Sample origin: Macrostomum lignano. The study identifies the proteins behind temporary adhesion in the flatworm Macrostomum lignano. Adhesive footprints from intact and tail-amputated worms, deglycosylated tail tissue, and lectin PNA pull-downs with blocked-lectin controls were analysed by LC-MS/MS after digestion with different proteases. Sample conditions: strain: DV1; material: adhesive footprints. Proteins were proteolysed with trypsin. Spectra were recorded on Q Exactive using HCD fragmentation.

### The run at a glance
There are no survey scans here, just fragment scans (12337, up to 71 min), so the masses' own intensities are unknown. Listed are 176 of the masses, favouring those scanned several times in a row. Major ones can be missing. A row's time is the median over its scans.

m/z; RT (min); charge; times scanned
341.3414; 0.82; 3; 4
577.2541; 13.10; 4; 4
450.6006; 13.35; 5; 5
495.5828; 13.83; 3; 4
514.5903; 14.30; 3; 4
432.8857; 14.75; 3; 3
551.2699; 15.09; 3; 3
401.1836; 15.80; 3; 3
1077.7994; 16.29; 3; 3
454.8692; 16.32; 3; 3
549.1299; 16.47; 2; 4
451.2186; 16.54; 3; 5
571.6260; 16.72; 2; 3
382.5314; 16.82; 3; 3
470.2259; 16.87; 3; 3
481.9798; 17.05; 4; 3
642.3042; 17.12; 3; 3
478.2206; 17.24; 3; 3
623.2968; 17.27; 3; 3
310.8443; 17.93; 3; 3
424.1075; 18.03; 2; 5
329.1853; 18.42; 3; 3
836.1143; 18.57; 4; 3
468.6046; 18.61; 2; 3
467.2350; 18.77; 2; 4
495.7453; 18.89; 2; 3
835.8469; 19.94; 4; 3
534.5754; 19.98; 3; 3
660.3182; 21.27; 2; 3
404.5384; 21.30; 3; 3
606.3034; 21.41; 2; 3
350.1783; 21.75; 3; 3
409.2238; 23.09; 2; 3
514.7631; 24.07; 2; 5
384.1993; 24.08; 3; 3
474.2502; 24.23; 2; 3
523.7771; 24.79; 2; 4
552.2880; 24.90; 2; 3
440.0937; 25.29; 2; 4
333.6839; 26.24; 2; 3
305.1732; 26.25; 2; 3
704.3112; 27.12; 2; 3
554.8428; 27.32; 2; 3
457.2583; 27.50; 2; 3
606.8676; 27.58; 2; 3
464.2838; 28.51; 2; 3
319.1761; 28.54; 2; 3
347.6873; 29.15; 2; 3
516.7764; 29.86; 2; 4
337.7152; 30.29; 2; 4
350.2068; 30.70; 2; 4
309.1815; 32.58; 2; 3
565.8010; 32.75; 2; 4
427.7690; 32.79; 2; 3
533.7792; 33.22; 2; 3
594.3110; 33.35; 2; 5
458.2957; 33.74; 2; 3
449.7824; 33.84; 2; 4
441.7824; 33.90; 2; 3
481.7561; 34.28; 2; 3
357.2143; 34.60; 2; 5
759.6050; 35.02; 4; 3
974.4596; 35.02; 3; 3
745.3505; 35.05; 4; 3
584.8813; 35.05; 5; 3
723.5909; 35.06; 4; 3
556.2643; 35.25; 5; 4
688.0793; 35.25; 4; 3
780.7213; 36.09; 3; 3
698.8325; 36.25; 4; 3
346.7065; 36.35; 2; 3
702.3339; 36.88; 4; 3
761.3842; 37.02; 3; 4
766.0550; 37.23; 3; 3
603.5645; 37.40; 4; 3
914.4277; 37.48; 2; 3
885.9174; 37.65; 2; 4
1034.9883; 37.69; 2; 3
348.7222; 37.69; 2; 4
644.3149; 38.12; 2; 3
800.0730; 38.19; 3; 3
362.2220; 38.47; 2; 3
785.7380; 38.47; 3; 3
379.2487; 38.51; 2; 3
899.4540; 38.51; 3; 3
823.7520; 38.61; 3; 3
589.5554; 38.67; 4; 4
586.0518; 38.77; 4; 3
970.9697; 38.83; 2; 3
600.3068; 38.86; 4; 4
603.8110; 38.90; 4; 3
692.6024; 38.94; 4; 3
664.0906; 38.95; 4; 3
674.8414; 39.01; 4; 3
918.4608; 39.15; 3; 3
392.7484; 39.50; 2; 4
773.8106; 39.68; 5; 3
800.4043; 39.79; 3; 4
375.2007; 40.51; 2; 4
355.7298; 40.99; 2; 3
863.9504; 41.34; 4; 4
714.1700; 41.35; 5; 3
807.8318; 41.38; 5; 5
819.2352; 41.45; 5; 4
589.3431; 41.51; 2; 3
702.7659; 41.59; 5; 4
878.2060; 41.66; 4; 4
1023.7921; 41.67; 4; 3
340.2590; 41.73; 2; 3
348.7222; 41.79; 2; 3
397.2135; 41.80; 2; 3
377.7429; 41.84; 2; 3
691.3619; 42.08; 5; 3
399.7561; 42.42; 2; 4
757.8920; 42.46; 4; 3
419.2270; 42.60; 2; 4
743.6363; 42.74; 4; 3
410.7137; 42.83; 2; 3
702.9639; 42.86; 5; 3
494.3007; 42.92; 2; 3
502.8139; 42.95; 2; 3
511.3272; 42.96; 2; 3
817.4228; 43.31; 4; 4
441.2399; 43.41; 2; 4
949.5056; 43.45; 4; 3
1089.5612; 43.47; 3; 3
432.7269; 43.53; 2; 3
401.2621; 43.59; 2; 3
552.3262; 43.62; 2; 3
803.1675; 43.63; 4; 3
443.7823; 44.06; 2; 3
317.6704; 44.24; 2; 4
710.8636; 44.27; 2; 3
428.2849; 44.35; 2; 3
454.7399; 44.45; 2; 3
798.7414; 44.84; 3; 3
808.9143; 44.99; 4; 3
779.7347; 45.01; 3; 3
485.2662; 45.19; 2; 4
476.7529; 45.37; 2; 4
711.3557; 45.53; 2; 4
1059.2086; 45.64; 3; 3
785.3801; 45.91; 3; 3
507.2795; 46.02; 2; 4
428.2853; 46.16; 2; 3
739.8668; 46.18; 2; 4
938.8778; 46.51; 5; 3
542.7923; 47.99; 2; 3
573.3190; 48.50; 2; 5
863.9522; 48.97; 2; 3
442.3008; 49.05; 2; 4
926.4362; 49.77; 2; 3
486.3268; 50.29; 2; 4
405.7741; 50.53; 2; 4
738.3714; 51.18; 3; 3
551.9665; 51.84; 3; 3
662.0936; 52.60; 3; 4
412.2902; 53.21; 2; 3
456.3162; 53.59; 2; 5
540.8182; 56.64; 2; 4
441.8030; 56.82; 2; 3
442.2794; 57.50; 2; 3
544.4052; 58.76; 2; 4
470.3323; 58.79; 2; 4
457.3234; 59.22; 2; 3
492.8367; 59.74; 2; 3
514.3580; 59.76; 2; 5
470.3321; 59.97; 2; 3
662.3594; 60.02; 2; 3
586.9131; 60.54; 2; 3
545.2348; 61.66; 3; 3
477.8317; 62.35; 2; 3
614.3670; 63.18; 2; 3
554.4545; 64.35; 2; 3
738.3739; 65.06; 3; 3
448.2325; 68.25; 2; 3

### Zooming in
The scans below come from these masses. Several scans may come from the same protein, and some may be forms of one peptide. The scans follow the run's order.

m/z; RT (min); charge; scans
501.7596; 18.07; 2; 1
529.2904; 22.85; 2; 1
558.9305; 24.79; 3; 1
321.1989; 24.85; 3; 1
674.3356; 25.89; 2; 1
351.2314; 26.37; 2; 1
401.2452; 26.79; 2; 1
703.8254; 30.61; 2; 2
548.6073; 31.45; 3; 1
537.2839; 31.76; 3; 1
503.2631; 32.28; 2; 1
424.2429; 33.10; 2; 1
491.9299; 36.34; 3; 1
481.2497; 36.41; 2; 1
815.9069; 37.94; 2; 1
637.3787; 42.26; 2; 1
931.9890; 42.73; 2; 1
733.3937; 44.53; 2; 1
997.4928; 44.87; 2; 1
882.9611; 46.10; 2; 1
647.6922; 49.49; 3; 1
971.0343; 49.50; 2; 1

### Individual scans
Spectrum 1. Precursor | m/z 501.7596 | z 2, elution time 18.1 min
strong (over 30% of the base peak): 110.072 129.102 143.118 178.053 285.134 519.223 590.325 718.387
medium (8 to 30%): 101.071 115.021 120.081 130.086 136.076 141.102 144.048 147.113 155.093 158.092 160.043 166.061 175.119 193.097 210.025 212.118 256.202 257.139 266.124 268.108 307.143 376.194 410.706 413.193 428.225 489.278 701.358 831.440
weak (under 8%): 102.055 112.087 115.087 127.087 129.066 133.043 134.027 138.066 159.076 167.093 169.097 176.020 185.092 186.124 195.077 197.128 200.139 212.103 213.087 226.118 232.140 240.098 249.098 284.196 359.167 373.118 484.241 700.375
Best match: FHQTIGGSR
Confidence: near certain, 99%
Peaks accounted for: y_1 +R (175.12) | y_4 +GGS (376.19) | y_5 +I (489.28) | y_6 +T (590.33) | y_7 +Q (718.39) | y_8++ +H (428.23) | b_2 +FH (285.13) | b_3 +Q (413.19) | y_1-NH3 (158.09) | y_4-NH3 (359.17) | y_7-H2O (700.38) | y_7-NH3 (701.36) | a_2 (257.14) | immonium Q (101.07) | immonium H (110.07) | immonium R-NH3 (112.09) | immonium F (120.08)

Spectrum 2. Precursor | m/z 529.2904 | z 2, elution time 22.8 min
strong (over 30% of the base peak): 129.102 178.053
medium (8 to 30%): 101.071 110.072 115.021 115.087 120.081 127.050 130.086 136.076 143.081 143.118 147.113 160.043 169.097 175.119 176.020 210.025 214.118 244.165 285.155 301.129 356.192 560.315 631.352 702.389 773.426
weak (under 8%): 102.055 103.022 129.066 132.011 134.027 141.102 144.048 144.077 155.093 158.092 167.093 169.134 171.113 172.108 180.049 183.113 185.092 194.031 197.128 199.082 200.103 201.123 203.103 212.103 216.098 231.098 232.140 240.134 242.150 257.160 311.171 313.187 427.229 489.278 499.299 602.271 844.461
Best match: AAAAAAAAAAATR
Confidence: near certain, 99%
Peaks accounted for: y_1 +R (175.12) | y_5 (489.28) | y_6 +A (560.32) | y_7 +A (631.35) | y_8 +A (702.39) | y_9 +A (773.43) | y_10 +A (844.46) | b_2 +AA (143.08) | b_3 +A (214.12) | b_4 +A (285.16) | b_5 +A (356.19) | b_6 +A (427.23) | y_1-NH3 (158.09) | a_2 (115.09) | a_4 (257.16)

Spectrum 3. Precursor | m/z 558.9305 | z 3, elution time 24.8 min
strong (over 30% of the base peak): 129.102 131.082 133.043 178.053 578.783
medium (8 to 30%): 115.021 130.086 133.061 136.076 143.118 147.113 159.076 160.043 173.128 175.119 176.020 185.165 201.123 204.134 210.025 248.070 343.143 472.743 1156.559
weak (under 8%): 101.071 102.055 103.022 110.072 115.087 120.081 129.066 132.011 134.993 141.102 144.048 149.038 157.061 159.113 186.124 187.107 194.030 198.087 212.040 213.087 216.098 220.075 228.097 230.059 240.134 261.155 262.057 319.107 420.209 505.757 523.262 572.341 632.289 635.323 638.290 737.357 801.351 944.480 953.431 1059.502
Best match: SAC(cam)SLPDGVRPDSEGK
Confidence: near certain, 99%
Peaks accounted for: y_1 +K (147.11) | y_2 +G (204.13) | y_4 +SE (420.21) | y_6 +PD (632.29) | y_9 +GVR (944.48) | y_9++ (472.74) | y_10 +D (1059.50) | y_11 +P (1156.56) | y_11++ (578.78) | y_12++ +L (635.32) | b_2 +SA (159.08) | b_3 +C(cam) (319.11) | y_1-H2O (129.10) | y_1-NH3 (130.09) | y_2-H2O (186.12) | y_2-NH3 (187.11) | a_2 (131.08) | immonium E (102.06) | immonium C(cam) (133.04)

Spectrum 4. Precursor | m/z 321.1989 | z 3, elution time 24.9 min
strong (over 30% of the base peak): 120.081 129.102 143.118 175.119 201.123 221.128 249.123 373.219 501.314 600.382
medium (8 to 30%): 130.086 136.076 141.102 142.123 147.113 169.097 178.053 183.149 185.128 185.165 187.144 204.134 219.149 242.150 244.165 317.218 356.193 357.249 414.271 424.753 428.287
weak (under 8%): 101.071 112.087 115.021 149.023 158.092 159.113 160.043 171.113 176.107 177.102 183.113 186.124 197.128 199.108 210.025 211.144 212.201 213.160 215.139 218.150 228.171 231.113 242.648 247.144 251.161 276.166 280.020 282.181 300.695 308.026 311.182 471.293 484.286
Best match: ITFVKPTR
Confidence: near certain, 99%
Peaks accounted for: y_1 +R (175.12) | y_2 +T (276.17) | y_3 +P (373.22) | y_4 +K (501.31) | y_4++ (251.16) | y_5 +V (600.38) | y_5++ (300.70) | y_7++ +TF (424.75) | b_2 +IT (215.14) | y_1-NH3 (158.09) | y_3-NH3 (356.19) | y_4-NH3 (484.29) | y_4-NH3++ (242.65) | b_2-H2O (197.13) | a_2 (187.14) | immonium R-NH3 (112.09) | immonium F (120.08)

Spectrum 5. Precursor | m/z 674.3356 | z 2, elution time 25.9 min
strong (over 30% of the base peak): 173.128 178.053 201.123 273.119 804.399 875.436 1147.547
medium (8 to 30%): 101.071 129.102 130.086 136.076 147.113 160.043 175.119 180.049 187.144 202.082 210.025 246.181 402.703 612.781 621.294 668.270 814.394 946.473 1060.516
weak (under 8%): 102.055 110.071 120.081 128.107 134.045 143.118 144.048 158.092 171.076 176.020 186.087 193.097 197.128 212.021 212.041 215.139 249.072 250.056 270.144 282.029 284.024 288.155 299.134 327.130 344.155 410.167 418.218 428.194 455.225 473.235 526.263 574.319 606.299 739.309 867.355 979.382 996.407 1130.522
Best match: TVSNAAPTSTGWR
Confidence: near certain, 99%
Peaks accounted for: y_1 +R (175.12) | y_3 +GW (418.22) | y_5 +ST (606.30) | y_7 +PT (804.40) | y_7++ (402.70) | y_8 +A (875.44) | y_9 +A (946.47) | y_10 +N (1060.52) | y_11 +S (1147.55) | b_2 +TV (201.12) | b_3 +S (288.16) | b_5 +NA (473.24) | y_1-NH3 (158.09) | y_11-NH3 (1130.52) | b_3-H2O (270.14) | b_5-H2O (455.23) | b_6-H2O (526.26) | a_2 (173.13) | int. NA (186.09) | int. SN (202.08) | int. SNA (273.12) | int. SNAA (344.16)

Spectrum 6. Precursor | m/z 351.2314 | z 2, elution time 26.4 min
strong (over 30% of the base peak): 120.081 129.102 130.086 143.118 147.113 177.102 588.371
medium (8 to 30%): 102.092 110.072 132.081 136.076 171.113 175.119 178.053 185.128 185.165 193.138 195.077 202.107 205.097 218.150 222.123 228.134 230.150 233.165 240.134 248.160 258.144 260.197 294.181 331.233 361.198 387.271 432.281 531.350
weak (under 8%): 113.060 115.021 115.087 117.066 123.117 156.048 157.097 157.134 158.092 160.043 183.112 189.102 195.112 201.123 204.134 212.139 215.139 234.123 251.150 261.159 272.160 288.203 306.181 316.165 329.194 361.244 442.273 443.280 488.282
Best match: LGVALTK
Confidence: likely, 70%
Other possibilities: LGSILAK (long shot, 15%)
More than one peptide fits the precursor and some of the fragments.
Fragments explained for the leading candidate: y_1 +K (147.11) | y_2 +T (248.16) | y_3 +L (361.24) | y_4 +A (432.28) | y_5 +V (531.35) | y_6 +G (588.37) | b_2 +LG (171.11) | y_1-H2O (129.10) | y_1-NH3 (130.09) | y_2-H2O (230.15) | a_2 (143.12) | int. GVA (228.13)

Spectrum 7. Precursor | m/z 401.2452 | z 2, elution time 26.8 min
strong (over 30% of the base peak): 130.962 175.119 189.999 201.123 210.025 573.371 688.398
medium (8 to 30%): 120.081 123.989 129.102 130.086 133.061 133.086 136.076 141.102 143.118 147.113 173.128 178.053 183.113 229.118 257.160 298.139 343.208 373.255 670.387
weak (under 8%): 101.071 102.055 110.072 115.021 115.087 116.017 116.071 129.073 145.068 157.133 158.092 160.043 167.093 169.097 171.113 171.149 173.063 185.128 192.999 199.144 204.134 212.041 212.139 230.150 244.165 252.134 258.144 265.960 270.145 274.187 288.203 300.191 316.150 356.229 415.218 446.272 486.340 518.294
Best match: IDSIVVR
Confidence: near certain, 98%
Peaks accounted for: y_1 +R (175.12) | y_2 +V (274.19) | y_3 +V (373.26) | y_4 +I (486.34) | y_5 +S (573.37) | y_6 +D (688.40) | b_2 +ID (229.12) | b_3 +S (316.15) | y_1-NH3 (158.09) | y_2-NH3 (257.16) | y_3-NH3 (356.23) | y_6-H2O (670.39) | b_3-H2O (298.14) | a_2 (201.12) | int. SIV (300.19) | int. DSIV (415.22)

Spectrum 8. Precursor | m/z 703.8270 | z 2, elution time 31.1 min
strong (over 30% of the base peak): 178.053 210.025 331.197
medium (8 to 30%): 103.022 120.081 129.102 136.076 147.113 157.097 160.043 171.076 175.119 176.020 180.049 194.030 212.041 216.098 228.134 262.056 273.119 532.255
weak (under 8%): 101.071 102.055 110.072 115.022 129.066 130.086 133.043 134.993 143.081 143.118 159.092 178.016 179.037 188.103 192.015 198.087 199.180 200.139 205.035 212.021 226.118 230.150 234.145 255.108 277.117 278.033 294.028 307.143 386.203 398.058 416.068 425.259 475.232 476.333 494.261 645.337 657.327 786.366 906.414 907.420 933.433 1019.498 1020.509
Best match: VGSTEFEYYPSK
Confidence: near certain, 99%
Peaks accounted for: y_1 +K (147.11) | y_2 +S (234.15) | y_3 +P (331.20) | y_4 +Y (494.26) | y_5 +Y (657.33) | y_6 +E (786.37) | y_7 +F (933.43) | b_2 +VG (157.10) | y_1-NH3 (130.09) | b_3-H2O (226.12) | a_2 (129.10) | immonium E (102.06) | immonium F (120.08) | immonium Y (136.08)

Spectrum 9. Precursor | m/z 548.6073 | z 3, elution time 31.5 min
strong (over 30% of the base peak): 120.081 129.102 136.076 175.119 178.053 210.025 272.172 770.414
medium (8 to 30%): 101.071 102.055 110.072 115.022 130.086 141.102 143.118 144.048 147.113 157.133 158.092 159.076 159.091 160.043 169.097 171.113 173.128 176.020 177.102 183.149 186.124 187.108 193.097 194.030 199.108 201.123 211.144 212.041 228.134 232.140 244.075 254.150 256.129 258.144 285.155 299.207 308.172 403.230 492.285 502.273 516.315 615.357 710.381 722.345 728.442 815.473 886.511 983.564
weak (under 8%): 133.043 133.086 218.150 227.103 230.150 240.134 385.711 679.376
Best match: VAHLDADAGDYINAAK
Confidence: near certain, 99%
Peaks accounted for: y_1 +K (147.11) | y_2 +A (218.15) | y_4 +NA (403.23) | y_5 +I (516.32) | y_6 +Y (679.38) | b_2 +VA (171.11) | b_3 +H (308.17) | b_7 (722.35) | y_1-H2O (129.10) | y_1-NH3 (130.09) | y_2-NH3 (201.12) | a_2 (143.12) | immonium H (110.07) | immonium Y (136.08)
Likely co-fragmented peptide: LPASLLQAQR (2+), giving y_1 (175.12) | b_2 (211.14) | y_4 (502.27) | y_5 (615.36) | y_6 (728.44) | y_7 (815.47) | y_8 (886.51) | y_9 (983.56)

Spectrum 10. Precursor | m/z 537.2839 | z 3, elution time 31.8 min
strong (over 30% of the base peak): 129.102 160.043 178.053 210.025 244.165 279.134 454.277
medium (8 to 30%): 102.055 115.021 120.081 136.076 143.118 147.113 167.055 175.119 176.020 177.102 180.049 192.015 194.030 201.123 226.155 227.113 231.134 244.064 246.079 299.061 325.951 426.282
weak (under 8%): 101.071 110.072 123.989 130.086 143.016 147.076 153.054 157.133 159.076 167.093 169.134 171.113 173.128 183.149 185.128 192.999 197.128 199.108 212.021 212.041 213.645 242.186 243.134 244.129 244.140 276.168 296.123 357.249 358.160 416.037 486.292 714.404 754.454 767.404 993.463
Best match: SRPLPTDEDIELPK
Confidence: near certain, 99%
Peaks accounted for: y_1 +K (147.11) | y_2 +P (244.17) | y_3 +L (357.25) | y_4 +E (486.29) | y_6 +DI (714.40) | b_2 +SR (244.14) | b_4 +PL (454.28) | b_5++ +P (276.17) | b_7 +TD (767.40) | y_1-H2O (129.10) | y_1-NH3 (130.09) | y_2-H2O (226.16) | b_2-NH3 (227.11) | b_9-H2O (993.46) | a_4 (426.28) | immonium E (102.06)

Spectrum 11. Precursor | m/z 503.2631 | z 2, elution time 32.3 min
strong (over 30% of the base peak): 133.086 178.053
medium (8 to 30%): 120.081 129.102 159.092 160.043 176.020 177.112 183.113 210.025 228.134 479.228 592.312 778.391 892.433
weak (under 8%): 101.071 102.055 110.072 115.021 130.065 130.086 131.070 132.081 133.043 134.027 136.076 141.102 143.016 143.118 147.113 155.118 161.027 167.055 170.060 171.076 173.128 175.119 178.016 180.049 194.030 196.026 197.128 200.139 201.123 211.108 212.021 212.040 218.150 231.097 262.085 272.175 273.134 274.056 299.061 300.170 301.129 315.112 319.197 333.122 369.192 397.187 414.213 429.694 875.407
Best match: INWIC(cam)TAK
Confidence: near certain, 99%
Peaks accounted for: y_1 +K (147.11) | y_2 +A (218.15) | y_3 +T (319.20) | y_4 +C(cam) (479.23) | y_5 +I (592.31) | y_6 +W (778.39) | y_7 +N (892.43) | b_2 +IN (228.13) | b_3 +W (414.21) | y_1-H2O (129.10) | y_1-NH3 (130.09) | y_2-NH3 (201.12) | y_7-NH3 (875.41) | b_2-NH3 (211.11) | b_3-NH3 (397.19) | a_2 (200.14) | int. C(cam)TA-H2O (315.11) | int. C(cam)TA (333.12) | immonium C(cam) (133.04) | immonium W (159.09)

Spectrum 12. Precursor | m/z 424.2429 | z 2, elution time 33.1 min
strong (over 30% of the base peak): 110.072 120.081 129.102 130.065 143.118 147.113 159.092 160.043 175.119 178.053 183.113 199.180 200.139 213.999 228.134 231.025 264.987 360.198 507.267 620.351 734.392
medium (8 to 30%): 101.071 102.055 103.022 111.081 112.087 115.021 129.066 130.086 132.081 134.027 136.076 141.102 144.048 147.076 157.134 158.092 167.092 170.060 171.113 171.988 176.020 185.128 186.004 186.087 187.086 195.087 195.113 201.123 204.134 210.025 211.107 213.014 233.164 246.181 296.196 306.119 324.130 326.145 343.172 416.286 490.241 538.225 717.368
Best match: INIFGQR
Confidence: near certain, 99%
Peaks accounted for: y_1 +R (175.12) | y_3 +GQ (360.20) | y_4 +F (507.27) | y_5 +I (620.35) | y_6 +N (734.39) | b_2 +IN (228.13) | y_1-NH3 (158.09) | y_3-NH3 (343.17) | y_4-NH3 (490.24) | y_6-NH3 (717.37) | b_2-NH3 (211.11) | a_2 (200.14) | immonium Q (101.07) | immonium R-NH3 (112.09) | immonium F (120.08)

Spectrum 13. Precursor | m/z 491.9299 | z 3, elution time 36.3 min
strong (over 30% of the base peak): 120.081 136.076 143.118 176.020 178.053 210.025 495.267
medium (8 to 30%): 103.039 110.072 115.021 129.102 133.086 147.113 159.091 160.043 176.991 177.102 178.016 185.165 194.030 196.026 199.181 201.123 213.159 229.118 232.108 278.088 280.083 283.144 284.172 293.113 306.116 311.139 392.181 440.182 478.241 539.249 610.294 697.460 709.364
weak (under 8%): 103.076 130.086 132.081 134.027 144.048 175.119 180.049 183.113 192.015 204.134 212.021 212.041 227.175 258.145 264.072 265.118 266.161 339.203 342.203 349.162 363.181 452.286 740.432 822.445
Best match: FYEVILVDPNHK
Confidence: near certain, 99%
Peaks accounted for: y_1 +K (147.11) | y_2 +H (284.17) | y_4 +PN (495.27) | y_5 +D (610.29) | y_6 +V (709.36) | y_7 +L (822.45) | b_2 +FY (311.14) | b_3 +E (440.18) | b_4 +V (539.25) | y_1-H2O (129.10) | y_1-NH3 (130.09) | y_2-H2O (266.16) | y_4-NH3 (478.24) | a_2 (283.14) | int. EVI (342.20) | int. PNH (349.16) | int. YEV (392.18) | immonium H (110.07) | immonium F (120.08) | immonium Y (136.08)

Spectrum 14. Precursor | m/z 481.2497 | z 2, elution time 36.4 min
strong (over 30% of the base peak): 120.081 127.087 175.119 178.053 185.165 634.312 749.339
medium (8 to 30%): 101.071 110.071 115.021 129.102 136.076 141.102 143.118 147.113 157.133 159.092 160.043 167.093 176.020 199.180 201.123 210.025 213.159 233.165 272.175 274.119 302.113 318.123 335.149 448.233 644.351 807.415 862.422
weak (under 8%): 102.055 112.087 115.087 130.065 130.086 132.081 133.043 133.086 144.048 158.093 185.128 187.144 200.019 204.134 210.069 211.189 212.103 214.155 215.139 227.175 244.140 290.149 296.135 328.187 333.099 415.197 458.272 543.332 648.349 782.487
Best match: VLDWIC(cam)R
Confidence: near certain, 99%
Peaks accounted for: y_1 +R (175.12) | y_2 +C(cam) (335.15) | y_3 +I (448.23) | y_4 +W (634.31) | y_5 +D (749.34) | y_6 +L (862.42) | b_2 +VL (213.16) | b_3 +D (328.19) | y_1-NH3 (158.09) | y_2-NH3 (318.12) | a_2 (185.17) | int. IC(cam) (274.12) | int. DW (302.11) | int. LDW (415.20) | immonium R-NH3 (112.09) | immonium C(cam) (133.04) | immonium W (159.09)

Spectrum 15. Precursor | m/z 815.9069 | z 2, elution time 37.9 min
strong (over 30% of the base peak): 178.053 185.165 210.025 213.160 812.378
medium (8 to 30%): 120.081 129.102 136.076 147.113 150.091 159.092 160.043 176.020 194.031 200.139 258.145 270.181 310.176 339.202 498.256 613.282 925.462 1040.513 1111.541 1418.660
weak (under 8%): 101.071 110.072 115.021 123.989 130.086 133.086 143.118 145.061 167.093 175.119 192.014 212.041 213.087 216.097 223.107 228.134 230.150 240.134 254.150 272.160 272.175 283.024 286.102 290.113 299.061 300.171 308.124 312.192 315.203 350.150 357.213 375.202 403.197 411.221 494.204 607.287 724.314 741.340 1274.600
Best match: VLGSYWIAQDSTYK
Confidence: near certain, 99%
Peaks accounted for: y_1 +K (147.11) | y_2 +Y (310.18) | y_3 +T (411.22) | y_4 +S (498.26) | y_5 +D (613.28) | y_6 +Q (741.34) | y_7 +A (812.38) | y_8 +I (925.46) | y_9 +W (1111.54) | y_10 +Y (1274.60) | y_12 +GS (1418.66) | b_2 +VL (213.16) | b_3 +G (270.18) | b_4 +S (357.21) | y_1-H2O (129.10) | y_1-NH3 (130.09) | y_6-NH3 (724.31) | b_4-H2O (339.20) | a_2 (185.17) | int. GS (145.06) | int. LGS-H2O (240.13) | int. LGS (258.15) | int. WI-CO (272.18) | int. GSY-H2O (290.11) | int. WI (300.17) | int. GSY (308.12) | int. YW (350.15) | int. GSYW (494.20) | immonium Q (101.07) | immonium Y (136.08) | immonium W (159.09)

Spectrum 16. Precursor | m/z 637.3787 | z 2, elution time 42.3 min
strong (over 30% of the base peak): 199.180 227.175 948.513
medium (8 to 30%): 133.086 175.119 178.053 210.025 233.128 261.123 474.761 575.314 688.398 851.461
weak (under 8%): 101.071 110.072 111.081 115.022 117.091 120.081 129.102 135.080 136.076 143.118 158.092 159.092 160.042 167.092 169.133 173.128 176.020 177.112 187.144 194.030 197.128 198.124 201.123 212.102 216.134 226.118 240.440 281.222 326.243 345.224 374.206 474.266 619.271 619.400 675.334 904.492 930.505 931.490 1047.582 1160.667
Best match: LLVPYLTEAVR
Confidence: near certain, 99%
Peaks accounted for: y_1 +R (175.12) | y_3 +AV (345.22) | y_4 +E (474.27) | y_5 +T (575.31) | y_6 +L (688.40) | y_7 +Y (851.46) | y_8 +P (948.51) | y_8++ (474.76) | y_9 +V (1047.58) | y_10 +L (1160.67) | b_2 +LL (227.18) | b_3 +V (326.24) | y_1-NH3 (158.09) | y_8-H2O (930.51) | y_8-NH3 (931.49) | a_2 (199.18) | int. VP-CO (169.13) | int. VP (197.13) | int. PY-CO (233.13) | int. PY (261.12) | int. PYL (374.21) | int. PYLTEA (675.33) | immonium Y (136.08)

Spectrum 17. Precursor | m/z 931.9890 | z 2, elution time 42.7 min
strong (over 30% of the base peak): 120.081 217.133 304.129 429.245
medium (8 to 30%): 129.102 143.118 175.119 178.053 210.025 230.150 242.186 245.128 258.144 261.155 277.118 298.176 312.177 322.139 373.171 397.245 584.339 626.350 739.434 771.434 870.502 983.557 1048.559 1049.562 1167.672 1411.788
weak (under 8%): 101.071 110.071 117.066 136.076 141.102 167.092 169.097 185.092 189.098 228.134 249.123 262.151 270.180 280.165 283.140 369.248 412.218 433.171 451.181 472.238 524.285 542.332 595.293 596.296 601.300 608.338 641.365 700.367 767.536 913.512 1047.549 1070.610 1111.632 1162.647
Best match: SSFEPFPSIVTQIPANK isolated at M+1
Confidence: near certain, 99%
Peaks accounted for: y_2 +NK (261.16) | y_4 +PA (429.25) | y_5 +I (542.33) | y_7 +TQ (771.43) | y_8 +V (870.50) | y_10 +SI (1070.61) | y_11 +P (1167.67) | y_11++ (584.34) | y_13 +PF (1411.79) | b_3 +SSF (322.14) | b_4 +E (451.18) | y_1-H2O (129.10) | y_4-NH3 (412.22) | b_3-H2O (304.13) | b_4-H2O (433.17) | int. PA-CO (141.10) | int. PA (169.10) | int. PS (185.09) | int. PF-CO (217.13) | int. PF (245.13) | int. FE-CO (249.12) | int. FE (277.12) | int. PSI-H2O (280.17) | int. PAN (283.14) | int. PSI (298.18) | int. PSIV (397.25) | int. PSIVTQ (626.35) | int. PFPSIV (641.37) | immonium Q (101.07) | immonium F (120.08)

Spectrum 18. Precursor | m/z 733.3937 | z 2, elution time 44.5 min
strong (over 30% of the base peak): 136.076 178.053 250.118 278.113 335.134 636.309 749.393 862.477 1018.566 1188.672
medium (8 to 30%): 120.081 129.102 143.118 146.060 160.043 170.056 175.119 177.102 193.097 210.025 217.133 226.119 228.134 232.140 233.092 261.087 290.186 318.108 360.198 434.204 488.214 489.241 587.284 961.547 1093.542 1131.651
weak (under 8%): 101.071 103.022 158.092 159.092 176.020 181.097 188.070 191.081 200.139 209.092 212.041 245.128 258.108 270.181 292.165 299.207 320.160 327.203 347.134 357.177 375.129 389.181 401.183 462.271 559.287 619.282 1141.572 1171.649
Best match: NYGLGVLIFEQGR
Confidence: near certain, 99%
Peaks accounted for: y_1 +R (175.12) | y_2 +G (232.14) | y_3 +Q (360.20) | y_4 +E (489.24) | y_5 +F (636.31) | y_6 +I (749.39) | y_7 +L (862.48) | y_8 +V (961.55) | y_9 +G (1018.57) | y_10 +L (1131.65) | y_11 +G (1188.67) | b_2 +NY (278.11) | b_3 +G (335.13) | y_1-NH3 (158.09) | y_5-NH3 (619.28) | y_11-NH3 (1171.65) | b_2-NH3 (261.09) | b_3-NH3 (318.11) | b_5-NH3 (488.21) | b_6-NH3 (587.28) | a_2 (250.12) | int. GLG (228.13) | int. EQ (258.11) | int. LGV (270.18) | int. GLGV (327.20) | immonium Q (101.07) | immonium F (120.08) | immonium Y (136.08)

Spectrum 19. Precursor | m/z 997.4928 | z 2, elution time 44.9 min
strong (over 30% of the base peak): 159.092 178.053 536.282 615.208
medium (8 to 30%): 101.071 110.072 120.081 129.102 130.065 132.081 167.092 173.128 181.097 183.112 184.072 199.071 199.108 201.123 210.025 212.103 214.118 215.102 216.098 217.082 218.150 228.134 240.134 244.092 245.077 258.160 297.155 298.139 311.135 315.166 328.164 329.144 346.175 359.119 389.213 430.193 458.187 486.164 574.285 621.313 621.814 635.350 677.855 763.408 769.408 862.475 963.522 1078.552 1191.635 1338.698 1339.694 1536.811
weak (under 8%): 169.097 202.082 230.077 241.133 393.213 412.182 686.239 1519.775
Best match: GGVDEPTFLDTVQVFGNAK
Confidence: near certain, 99%
Peaks accounted for: y_2 +AK (218.15) | y_4 +GN (389.21) | y_5 +F (536.28) | y_6 +V (635.35) | y_7 +Q (763.41) | y_8 +V (862.48) | y_9 +T (963.52) | y_10 +D (1078.55) | y_11 +L (1191.64) | y_12 +F (1338.70) | y_14 +PT (1536.81) | b_3 +GGV (214.12) | b_4 +D (329.14) | b_5 +E (458.19) | y_1-H2O (129.10) | y_2-NH3 (201.12) | y_3-NH3 (315.17) | y_14-NH3 (1519.78) | b_4-H2O (311.14) | a_5 (430.19) | int. PTF-H2O (328.16) | int. PTF (346.18) | int. PTFLD (574.29) | immonium Q (101.07) | immonium F (120.08) | y_12 M+1 (1339.69)

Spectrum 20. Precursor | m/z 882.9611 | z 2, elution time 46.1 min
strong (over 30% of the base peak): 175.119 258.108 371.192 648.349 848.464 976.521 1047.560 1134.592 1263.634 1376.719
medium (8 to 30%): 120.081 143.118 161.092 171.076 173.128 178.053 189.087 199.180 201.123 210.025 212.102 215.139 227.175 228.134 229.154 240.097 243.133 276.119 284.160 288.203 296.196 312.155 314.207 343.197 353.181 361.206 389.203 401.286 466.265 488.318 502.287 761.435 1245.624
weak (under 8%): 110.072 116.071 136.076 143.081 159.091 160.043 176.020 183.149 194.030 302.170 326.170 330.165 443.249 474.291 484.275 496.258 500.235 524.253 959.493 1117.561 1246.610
Best match: STSLLESAQSLC(cam)SILR
Confidence: near certain, 99%
Peaks accounted for: y_1 +R (175.12) | y_2 +L (288.20) | y_3 +I (401.29) | y_4 +S (488.32) | y_5 +C(cam) (648.35) | y_6 +L (761.44) | y_7 +S (848.46) | y_8 +Q (976.52) | y_9 +A (1047.56) | y_10 +S (1134.59) | y_11 +E (1263.63) | y_12 +L (1376.72) | b_2 +ST (189.09) | b_3 +S (276.12) | b_4 +L (389.20) | b_5 +L (502.29) | y_8-NH3 (959.49) | y_11-H2O (1245.62) | y_11-NH3 (1246.61) | b_2-H2O (171.08) | b_3-H2O (258.11) | b_4-H2O (371.19) | b_5-H2O (484.28) | a_2 (161.09) | a_4 (361.21) | a_5 (474.29) | int. SL-CO (173.13) | int. LL-CO (199.18) | int. SL (201.12) | int. LE-CO (215.14) | int. LL (227.18) | int. LE (243.13) | int. TSL-H2O (284.16) | int. SLL-H2O (296.20) | int. TSL (302.17) | int. LES-H2O (312.16) | int. SLL (314.21) | int. LES (330.17) | int. SLLE (443.25)

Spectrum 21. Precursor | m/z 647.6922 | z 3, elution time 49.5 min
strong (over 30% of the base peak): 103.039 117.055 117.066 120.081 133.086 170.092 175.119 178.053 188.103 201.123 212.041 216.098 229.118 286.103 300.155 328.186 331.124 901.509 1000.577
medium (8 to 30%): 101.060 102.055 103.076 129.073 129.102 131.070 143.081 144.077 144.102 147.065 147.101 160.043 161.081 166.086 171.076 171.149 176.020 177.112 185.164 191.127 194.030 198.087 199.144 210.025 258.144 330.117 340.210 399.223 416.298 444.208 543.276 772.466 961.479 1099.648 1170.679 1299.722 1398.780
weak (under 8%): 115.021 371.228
Best match: (cam)-SADLVVEAVVENLELKR
Confidence: likely, 75%
Peaks accounted for: y_1 +R (175.12) | y_3 +LK (416.30) | y_6 +NLE (772.47) | y_7 +E (901.51) | y_8 +V (1000.58) | y_9 +V (1099.65) | y_10 +A (1170.68) | y_11 +E (1299.72) | y_12 +V (1398.78) | b_2 +(cam)-SA (216.10) | b_3 +D (331.12) | b_4 +L (444.21) | b_5 +V (543.28) | b_2-H2O (198.09) | a_1 (117.07) | a_2 (188.10) | int. ADL (300.16) | int. DLV (328.19) | int. ELK (371.23) | int. ADLV (399.22) | immonium E (102.06)

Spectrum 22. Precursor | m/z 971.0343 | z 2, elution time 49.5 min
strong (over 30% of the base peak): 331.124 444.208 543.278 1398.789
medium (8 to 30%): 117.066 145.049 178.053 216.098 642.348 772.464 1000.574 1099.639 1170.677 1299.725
Best match: (cam)-SADLVVEAVVENLELKR
Confidence: likely, 75%
Peaks accounted for: y_6 (772.46) | y_8 +VE (1000.57) | y_9 +V (1099.64) | y_10 +A (1170.68) | y_11 +E (1299.73) | y_12 +V (1398.79) | b_2 +(cam)-SA (216.10) | b_3 +D (331.12) | b_4 +L (444.21) | b_5 +V (543.28) | b_6 +V (642.35) | a_1 (117.07)

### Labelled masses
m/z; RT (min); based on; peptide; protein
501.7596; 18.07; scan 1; FHQTIGGSR; Ribosomal protein L15 (A0A267ELK9)
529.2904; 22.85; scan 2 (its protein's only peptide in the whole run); AAAAAAAAAAATR; Cyclin-dependent kinases regulatory subunit (A0A267H561) (rests on one peptide)
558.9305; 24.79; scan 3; SAC(cam)SLPDGVRPDSEGK; VWFD domain-containing protein (A0A267GUZ7)
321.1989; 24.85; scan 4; ITFVKPTR; VWFD domain-containing protein (A0A267GUZ7)
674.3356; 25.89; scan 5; TVSNAAPTSTGWR; VWFD domain-containing protein (A0A267GUZ7)
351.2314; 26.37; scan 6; LGVALTK (uncertain); -
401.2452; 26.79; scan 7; IDSIVVR; VWFD domain-containing protein (A0A267GUZ7)
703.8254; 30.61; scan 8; VGSTEFEYYPSK; VWFD domain-containing protein (A0A267GUZ7)
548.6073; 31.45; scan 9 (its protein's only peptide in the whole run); VAHLDADAGDYINAAK; TPR_REGION domain-containing protein (A0A1I8JL30) (rests on one peptide)
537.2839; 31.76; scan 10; SRPLPTDEDIELPK; VWFD domain-containing protein (A0A267GUZ7)
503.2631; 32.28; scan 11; INWIC(cam)TAK; Ribosomal protein L15 (A0A267ELK9)
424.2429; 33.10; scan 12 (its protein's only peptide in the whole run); INIFGQR; EF-hand domain-containing protein 1 (A0A1I8HKJ3) (rests on one peptide)
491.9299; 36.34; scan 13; FYEVILVDPNHK; Ribosomal protein L15 (A0A267ELK9)
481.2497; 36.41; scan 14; VLDWIC(cam)R; phosphoenolpyruvate carboxykinase (GTP) (A0A267GPT6)
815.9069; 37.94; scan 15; VLGSYWIAQDSTYK; Ribosomal protein L15 (A0A267ELK9)
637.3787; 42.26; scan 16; LLVPYLTEAVR; 3-hydroxyacyl-CoA dehydrogenase (A0A267GF02)
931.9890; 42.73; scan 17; SSFEPFPSIVTQIPANK isolated at M+1; VWFD domain-containing protein (A0A267GUZ7)
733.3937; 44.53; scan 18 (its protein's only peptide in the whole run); NYGLGVLIFEQGR; DUF1330 domain-containing protein (A0A1I8IW70) (rests on one peptide)
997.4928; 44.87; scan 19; GGVDEPTFLDTVQVFGNAK; VWFD domain-containing protein (A0A267GUZ7)
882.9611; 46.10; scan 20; STSLLESAQSLC(cam)SILR; VWFD domain-containing protein (A0A267GUZ7)
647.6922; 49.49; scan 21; (cam)-SADLVVEAVVENLELKR (uncertain); 3-hydroxyacyl-CoA dehydrogenase (A0A267GF02), if the peptide is right
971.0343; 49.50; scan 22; (cam)-SADLVVEAVVENLELKR (uncertain); 3-hydroxyacyl-CoA dehydrogenase (A0A267GF02), if the peptide is right

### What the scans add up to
- Scans 1, 11, 13 and 15: 4 peptides of Ribosomal protein L15 (BOX15_Mlig027482g1, A0A267ELK9). These scans cover residues 116-141, 149-156 and 181-189 of its 205 residues.
- Scans 3, 4, 5, 7, 8, 10, 17, 19 and 20: 9 peptides of VWFD domain-containing protein (BOX15_Mlig026350g1, A0A267GUZ7). These scans cover residues 441-456, 1685-1700, 2936-2954, 3116-3132, 3817-3831, 4940-4951, 5484-5497 and 7371-7383 of its 7972 residues.